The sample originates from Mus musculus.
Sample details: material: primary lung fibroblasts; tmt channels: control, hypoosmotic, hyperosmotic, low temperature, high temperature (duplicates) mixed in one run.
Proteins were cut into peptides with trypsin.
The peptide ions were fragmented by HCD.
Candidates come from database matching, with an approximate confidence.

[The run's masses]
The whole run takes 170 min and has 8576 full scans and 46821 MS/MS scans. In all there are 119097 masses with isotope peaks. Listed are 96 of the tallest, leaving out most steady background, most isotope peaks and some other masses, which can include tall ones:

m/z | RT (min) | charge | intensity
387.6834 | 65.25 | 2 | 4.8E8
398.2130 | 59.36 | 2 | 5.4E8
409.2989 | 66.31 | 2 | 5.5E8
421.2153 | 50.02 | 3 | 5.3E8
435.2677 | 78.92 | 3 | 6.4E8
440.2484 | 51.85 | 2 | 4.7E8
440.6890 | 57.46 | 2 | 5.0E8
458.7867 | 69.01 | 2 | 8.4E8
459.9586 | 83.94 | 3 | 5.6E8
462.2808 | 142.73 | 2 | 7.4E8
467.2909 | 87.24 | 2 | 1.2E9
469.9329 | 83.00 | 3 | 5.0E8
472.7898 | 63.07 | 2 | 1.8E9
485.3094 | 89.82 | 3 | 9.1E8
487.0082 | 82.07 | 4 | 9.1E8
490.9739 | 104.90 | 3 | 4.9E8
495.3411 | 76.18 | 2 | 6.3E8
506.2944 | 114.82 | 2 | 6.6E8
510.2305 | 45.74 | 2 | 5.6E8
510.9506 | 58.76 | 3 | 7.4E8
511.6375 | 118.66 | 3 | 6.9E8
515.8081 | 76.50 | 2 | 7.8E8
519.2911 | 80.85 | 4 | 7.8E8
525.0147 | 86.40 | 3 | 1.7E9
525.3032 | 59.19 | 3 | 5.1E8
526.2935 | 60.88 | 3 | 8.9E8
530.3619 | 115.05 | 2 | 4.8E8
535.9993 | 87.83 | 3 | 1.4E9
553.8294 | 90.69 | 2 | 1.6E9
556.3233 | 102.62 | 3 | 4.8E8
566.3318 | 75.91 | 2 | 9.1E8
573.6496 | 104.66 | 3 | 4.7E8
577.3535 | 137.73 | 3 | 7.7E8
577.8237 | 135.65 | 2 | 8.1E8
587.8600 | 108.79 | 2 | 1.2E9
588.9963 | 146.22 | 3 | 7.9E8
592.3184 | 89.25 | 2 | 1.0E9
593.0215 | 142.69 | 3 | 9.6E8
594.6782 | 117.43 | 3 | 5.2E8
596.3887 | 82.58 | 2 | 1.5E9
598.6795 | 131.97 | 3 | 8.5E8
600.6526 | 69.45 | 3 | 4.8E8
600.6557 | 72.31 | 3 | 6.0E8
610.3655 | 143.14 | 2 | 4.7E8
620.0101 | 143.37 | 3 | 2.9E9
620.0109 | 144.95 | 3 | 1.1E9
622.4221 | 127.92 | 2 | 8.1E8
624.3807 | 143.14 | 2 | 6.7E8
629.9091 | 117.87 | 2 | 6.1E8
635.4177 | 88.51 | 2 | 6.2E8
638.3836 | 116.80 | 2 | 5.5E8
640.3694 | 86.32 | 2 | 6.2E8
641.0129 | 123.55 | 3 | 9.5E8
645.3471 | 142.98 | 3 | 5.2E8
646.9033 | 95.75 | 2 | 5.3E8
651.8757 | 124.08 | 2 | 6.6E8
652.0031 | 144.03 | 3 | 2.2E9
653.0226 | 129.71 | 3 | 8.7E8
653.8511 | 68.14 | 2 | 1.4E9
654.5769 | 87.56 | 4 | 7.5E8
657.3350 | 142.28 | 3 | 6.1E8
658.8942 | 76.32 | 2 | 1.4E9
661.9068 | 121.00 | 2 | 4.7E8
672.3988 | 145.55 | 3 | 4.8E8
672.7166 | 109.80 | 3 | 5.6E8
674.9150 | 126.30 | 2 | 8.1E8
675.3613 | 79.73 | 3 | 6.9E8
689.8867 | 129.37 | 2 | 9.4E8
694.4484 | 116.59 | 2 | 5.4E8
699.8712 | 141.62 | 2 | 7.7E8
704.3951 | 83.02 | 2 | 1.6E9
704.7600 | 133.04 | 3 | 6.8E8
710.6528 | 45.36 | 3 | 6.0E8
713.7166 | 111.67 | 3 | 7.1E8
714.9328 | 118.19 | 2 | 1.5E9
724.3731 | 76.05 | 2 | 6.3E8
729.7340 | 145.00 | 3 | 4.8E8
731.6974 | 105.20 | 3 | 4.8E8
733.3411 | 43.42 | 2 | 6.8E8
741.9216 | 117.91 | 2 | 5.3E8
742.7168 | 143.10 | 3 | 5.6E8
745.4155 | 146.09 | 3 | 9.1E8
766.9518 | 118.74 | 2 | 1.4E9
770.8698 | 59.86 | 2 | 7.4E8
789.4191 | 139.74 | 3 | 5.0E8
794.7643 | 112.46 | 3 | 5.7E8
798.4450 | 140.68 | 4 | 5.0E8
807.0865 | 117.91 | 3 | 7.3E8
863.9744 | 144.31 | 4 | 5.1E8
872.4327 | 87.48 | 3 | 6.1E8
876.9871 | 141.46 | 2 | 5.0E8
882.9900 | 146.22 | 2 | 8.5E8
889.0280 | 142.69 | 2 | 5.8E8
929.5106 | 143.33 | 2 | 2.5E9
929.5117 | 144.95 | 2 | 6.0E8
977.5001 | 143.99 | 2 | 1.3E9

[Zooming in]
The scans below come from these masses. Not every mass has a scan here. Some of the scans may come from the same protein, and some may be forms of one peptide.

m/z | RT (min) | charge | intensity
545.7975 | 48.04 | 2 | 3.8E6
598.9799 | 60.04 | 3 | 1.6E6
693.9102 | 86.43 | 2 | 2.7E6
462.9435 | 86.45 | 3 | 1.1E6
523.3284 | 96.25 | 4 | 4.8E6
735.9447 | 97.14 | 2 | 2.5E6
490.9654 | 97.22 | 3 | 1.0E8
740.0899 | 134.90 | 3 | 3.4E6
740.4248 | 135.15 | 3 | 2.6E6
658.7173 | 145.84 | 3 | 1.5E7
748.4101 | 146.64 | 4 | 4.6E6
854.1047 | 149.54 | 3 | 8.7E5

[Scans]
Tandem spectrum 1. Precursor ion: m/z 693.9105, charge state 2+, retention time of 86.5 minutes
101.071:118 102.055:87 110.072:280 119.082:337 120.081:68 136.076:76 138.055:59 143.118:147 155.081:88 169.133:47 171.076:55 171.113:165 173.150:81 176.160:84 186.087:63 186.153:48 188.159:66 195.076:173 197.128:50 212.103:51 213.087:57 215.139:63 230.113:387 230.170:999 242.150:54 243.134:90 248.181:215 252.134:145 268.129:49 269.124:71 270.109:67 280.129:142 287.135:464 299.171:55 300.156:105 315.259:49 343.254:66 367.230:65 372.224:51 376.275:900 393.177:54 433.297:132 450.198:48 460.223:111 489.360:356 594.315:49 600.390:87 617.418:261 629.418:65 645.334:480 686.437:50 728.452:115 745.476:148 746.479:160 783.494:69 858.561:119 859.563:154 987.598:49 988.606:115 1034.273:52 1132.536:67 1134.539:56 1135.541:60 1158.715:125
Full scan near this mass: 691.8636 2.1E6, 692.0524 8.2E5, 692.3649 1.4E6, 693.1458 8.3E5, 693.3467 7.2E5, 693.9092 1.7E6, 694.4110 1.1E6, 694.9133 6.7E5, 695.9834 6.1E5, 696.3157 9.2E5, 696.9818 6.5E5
Ranked matches:
1) TQGLELQQIK[+229.1629] 99%
Protein: PX domain-containing protein kinase-like protein (Pxk, Q8BX57)
Ion assignments: y1 376.275; y2 489.360; y3 617.418; y4 745.476; y5 858.561; y6 987.598; b2 230.113; b3 287.135; y3-NH3 600.390; y4-NH3 728.452; b2-H2O 212.103; b2-NH3 213.087; b3-H2O 269.124; b3-NH3 270.109; internal-QGL 299.171; internal-GLE 300.156; immonium Q 101.071; immonium E 102.055; whole tag 230.170

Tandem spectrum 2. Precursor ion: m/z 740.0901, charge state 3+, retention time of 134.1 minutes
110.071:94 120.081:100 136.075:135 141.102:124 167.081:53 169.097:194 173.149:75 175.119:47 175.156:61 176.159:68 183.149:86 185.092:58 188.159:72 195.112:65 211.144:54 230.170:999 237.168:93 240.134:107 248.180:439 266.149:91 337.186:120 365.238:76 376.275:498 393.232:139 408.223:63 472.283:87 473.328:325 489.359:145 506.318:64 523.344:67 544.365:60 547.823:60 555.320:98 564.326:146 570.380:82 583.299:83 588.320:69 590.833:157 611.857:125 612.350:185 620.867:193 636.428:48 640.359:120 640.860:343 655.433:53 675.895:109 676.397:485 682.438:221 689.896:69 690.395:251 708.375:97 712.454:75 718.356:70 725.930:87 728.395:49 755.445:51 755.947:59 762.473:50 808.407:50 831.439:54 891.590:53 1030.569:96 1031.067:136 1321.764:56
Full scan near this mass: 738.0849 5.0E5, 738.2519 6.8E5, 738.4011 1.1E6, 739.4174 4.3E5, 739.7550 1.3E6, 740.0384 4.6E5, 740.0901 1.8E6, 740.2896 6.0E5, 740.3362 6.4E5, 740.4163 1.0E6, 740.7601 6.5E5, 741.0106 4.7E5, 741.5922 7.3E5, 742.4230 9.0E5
Ranked matches:
1) [+229.1629]-YLSDK[+229.1629]DFQC[+57.0215]LIK[+229.1629] with an M+1 precursor 99%
Protein: PX domain-containing protein kinase-like protein (Pxk, Q8BX57)
Ion assignments: y1 376.275; y2 489.359; y4 762.473; y8^2 755.445; b1 393.232; b2 506.318; b4 708.375; b6^2 590.833; b8^2 728.395; b9^2 808.407; a1 365.238; immonium F 120.081; immonium Y 136.075; whole tag 230.170; y8^2 isotope 755.947

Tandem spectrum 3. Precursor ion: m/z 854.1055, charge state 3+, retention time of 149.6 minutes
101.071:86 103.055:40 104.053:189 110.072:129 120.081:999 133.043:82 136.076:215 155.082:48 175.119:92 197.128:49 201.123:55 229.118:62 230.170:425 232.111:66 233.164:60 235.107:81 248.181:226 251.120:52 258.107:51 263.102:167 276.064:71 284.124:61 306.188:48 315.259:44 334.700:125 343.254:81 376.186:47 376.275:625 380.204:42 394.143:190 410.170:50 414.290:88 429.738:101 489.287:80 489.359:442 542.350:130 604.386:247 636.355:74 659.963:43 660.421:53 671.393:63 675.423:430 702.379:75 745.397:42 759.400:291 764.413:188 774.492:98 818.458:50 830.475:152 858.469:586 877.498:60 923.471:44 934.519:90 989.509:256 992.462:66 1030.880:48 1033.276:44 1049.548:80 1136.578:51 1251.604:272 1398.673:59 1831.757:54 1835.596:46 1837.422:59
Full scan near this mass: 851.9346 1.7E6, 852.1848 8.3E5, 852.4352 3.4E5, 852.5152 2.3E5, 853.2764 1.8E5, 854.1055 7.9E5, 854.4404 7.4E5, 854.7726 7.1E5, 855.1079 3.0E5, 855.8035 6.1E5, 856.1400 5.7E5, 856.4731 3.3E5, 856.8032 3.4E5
Ranked matches:
1) [+229.1629]-LAQC[+57.0215]GVMFDFLDC[+57.0215]VADLK[+229.1629] 99%
Protein: Serine/threonine-protein phosphatase 2A 56 kDa regulatory subunit beta isoform (Ppp2r5b, Q6PD28)
Ion assignments: y1 376.275; y2 489.359; y3 604.386; y4 675.423; y5 774.492; y6 934.519; y7 1049.548; b1 343.254; b2 414.290; b3 542.350; b4 702.379; b5 759.400; b6 858.469; b7 989.509; b8 1136.578; b9 1251.604; b10 1398.673; a1 315.259; a6 830.475; internal-LD-CO 201.123; internal-LD 229.118; internal-FD-CO 235.107; internal-FD 263.102; internal-DC[+57.0215] 276.064; internal-DFL 376.186; internal-MFD 394.143; internal-FDF 410.170; immonium Q 101.071; immonium M 104.053; immonium F 120.081; immonium C(cam) 133.043; whole tag 230.170

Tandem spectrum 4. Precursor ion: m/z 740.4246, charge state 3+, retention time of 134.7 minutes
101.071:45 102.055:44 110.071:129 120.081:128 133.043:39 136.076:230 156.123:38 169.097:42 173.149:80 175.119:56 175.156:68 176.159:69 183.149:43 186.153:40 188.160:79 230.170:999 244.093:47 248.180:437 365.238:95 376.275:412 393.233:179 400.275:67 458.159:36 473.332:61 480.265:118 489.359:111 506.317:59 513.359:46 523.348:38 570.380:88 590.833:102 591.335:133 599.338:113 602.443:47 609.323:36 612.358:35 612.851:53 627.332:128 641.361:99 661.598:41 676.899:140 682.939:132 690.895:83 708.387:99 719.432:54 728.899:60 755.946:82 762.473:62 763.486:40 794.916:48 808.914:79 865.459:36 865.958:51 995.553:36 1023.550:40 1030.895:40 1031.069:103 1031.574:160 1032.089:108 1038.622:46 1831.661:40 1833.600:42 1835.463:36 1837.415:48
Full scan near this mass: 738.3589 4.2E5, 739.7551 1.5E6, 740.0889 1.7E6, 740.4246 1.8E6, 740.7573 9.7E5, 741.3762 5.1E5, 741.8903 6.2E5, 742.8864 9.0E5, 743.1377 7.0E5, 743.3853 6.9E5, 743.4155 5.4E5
Ranked matches:
1) [+229.1629]-YLSDK[+229.1629]DFQC[+57.0215]LIK[+229.1629] with an M+2 precursor 90%
2) [+229.1629]-YLSDK[+229.1629]DFQ[+0.9840]C[+57.0215]LIK[+229.1629] with an M+1 precursor 5%
The 1 Da shift has two readings: isotope or deamidation.
Protein: PX domain-containing protein kinase-like protein (Pxk, Q8BX57)
Ion assignments (top candidate): y1 376.275; y2 489.359; y3 602.443; y4 762.473; b1 393.233; b2 506.317; b6^2 590.833; a1 365.238; immonium Q 101.071; immonium F 120.081; immonium C(cam) 133.043; immonium Y 136.076; whole tag 230.170; b6^2 isotope 591.335

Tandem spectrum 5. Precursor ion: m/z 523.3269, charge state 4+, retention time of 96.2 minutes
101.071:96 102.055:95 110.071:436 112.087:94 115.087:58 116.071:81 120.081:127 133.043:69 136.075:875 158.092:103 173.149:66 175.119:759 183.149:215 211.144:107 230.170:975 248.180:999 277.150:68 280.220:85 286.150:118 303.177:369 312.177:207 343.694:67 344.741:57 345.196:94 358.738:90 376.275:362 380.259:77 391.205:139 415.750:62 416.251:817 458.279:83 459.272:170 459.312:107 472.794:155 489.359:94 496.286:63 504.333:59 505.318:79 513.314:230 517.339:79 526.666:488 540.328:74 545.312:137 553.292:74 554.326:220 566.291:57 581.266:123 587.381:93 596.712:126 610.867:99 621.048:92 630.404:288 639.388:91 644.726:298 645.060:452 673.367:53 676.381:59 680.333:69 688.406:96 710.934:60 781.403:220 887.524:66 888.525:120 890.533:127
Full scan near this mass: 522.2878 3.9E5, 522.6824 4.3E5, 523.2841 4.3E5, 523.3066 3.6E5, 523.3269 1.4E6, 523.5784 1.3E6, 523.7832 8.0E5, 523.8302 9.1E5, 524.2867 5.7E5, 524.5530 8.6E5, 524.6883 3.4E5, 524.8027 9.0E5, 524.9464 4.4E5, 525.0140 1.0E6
Ranked matches:
1) [+229.1629]-K[+229.1629]EDLYLK[+229.1629]PIQR 99%
Protein: Elongation factor 2 (Eef2, P58252)
Ion assignments: y1 175.119; y2 303.177; y4 513.314; y8^2 630.404; b2^2 358.738; b3^2 416.251; b4^2 472.794; b5^2 554.326; b6^2 610.867; b7^3 526.666; b9^3 596.712; y1-NH3 158.092; y2-NH3 286.150; y4-NH3 496.286; internal-PI-CO 183.149; internal-PI 211.144; immonium Q 101.071; immonium E 102.055; immonium R-NH3 112.087; immonium Y 136.075; whole tag 230.170

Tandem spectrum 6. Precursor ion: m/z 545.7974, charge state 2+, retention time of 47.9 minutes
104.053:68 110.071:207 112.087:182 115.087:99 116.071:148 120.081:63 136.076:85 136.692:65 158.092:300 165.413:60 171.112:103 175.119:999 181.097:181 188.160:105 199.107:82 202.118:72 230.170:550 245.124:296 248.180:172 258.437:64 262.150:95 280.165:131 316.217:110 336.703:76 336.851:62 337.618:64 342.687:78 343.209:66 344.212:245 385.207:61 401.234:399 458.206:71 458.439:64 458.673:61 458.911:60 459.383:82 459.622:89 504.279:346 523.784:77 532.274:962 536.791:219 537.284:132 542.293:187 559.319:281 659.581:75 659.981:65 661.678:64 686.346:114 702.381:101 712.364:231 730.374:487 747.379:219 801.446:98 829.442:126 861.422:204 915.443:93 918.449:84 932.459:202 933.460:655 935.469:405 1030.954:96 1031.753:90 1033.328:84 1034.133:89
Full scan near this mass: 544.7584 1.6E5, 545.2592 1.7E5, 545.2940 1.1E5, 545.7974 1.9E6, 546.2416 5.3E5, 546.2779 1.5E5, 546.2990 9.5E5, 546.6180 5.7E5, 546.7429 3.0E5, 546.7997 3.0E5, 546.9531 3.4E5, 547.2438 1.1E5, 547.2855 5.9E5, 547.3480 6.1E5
Ranked matches:
1) [+229.1629]-NGMPTVSR 99%
Protein: PX domain-containing protein kinase-like protein (Pxk, Q8BX57)
Ion assignments: y1 175.119; y2 262.150; y5 559.319; y5^2 280.165; y7 747.379; b1 344.212; b2 401.234; b3 532.274; b5 730.374; b6 829.442; y1-NH3 158.092; y2-NH3 245.124; y3-H2O 343.209; y5-NH3 542.293; b5-H2O 712.364; a1 316.217; a3 504.279; a5 702.381; a6 801.446; precursor-H2O^2 536.791; precursor-NH3^2 537.284; internal-PT-CO 171.112; internal-PT-H2O 181.097; internal-PT 199.107; internal-PTVS 385.207; immonium M 104.053; immonium R-NH3 112.087; whole tag 230.170

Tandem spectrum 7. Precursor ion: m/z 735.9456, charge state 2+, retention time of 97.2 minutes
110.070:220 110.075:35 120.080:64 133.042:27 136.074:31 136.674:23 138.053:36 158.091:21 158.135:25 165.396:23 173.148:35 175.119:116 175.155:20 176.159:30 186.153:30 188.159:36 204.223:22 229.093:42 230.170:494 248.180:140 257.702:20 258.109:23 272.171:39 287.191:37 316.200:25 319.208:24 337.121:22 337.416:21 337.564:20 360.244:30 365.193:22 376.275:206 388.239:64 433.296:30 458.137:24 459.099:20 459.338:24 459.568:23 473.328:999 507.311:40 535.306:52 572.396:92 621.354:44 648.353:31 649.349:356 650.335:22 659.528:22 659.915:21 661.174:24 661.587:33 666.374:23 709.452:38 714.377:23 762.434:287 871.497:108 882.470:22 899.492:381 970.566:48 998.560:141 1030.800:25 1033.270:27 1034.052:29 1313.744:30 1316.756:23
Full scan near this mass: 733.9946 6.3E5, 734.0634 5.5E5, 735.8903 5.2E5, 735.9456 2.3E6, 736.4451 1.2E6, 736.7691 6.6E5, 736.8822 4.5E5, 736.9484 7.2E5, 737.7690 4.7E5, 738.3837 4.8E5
Ranked matches:
1) [+229.1629]-GTFNIHVPK[+229.1629] 99%
Protein: Embigin (Emb, P21995)
Ion assignments: y1 376.275; y2 473.328; y3 572.396; y4 709.452; b1 287.191; b2 388.239; b3 535.306; b4 649.349; b5 762.434; b6 899.492; b7 998.560; b6-NH3 882.470; a2 360.244; a3 507.311; a4 621.354; a6 871.497; a7 970.566; internal-NIH 365.193; immonium H 110.070; immonium F 120.080; whole tag 230.170

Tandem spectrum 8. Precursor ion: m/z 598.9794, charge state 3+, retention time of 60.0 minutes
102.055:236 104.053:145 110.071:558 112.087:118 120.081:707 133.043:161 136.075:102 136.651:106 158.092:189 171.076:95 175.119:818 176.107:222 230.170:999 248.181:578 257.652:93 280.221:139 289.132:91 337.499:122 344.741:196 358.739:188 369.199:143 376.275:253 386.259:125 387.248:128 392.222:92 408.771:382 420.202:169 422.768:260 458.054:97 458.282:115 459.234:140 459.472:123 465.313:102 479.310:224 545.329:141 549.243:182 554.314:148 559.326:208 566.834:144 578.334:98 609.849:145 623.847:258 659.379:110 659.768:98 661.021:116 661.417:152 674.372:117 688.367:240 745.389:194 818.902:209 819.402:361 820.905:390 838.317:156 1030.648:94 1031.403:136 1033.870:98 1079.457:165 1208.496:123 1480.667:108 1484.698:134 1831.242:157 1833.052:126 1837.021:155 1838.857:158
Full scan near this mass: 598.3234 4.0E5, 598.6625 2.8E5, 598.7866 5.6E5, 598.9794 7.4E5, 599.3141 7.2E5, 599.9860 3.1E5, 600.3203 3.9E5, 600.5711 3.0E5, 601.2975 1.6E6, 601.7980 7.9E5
Ranked matches:
1) [+229.1629]-K[+229.1629]EGALC[+57.0215]EENMR 99%
Protein: Elongation factor 2 (Eef2, P58252)
Ion assignments: y1 175.119; y3 420.202; y4 549.243; y6 838.317; y9 1079.457; y10 1208.496; b2^2 358.739; b3^2 387.248; b4^2 422.768; b5^2 479.310; b6^2 559.326; b7^2 623.847; b8^2 688.367; b9^2 745.389; y1-NH3 158.092; y2-NH3 289.132; immonium E 102.055; immonium M 104.053; immonium R-NH3 112.087; immonium C(cam) 133.043; whole tag 230.170

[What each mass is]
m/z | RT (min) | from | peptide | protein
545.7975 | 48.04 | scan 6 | [+229.1629]-NGMPTVSR | Pxk
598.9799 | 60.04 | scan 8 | [+229.1629]-K[+229.1629]EGALC[+57.0215]EENMR | Eef2
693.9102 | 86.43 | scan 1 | TQGLELQQIK[+229.1629] | Pxk
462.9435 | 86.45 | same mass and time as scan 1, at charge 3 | TQGLELQQIK[+229.1629] | Pxk
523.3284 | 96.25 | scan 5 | [+229.1629]-K[+229.1629]EDLYLK[+229.1629]PIQR | Eef2
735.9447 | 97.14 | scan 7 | [+229.1629]-GTFNIHVPK[+229.1629] | Emb
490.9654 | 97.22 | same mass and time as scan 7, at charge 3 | [+229.1629]-GTFNIHVPK[+229.1629] | Emb
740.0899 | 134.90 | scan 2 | [+229.1629]-YLSDK[+229.1629]DFQC[+57.0215]LIK[+229.1629] with an M+1 precursor | Pxk
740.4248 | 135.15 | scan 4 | [+229.1629]-YLSDK[+229.1629]DFQC[+57.0215]LIK[+229.1629] with an M+2 precursor | Pxk
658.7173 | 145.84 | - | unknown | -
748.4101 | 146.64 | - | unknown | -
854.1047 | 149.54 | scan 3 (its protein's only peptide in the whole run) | [+229.1629]-LAQC[+57.0215]GVMFDFLDC[+57.0215]VADLK[+229.1629] | Ppp2r5b (rests on one peptide)

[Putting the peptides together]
- Scans 1, 2, 4 and 6: 3 peptides of PX domain-containing protein kinase-like protein (Pxk, Q8BX57). These scans cover residues 188-199, 257-266 and 382-389 of its 582 residues.
- Scans 5 and 8: 2 peptides of Elongation factor 2 (Eef2, P58252). These scans cover residues 439-449 and 688-698 of its 858 residues.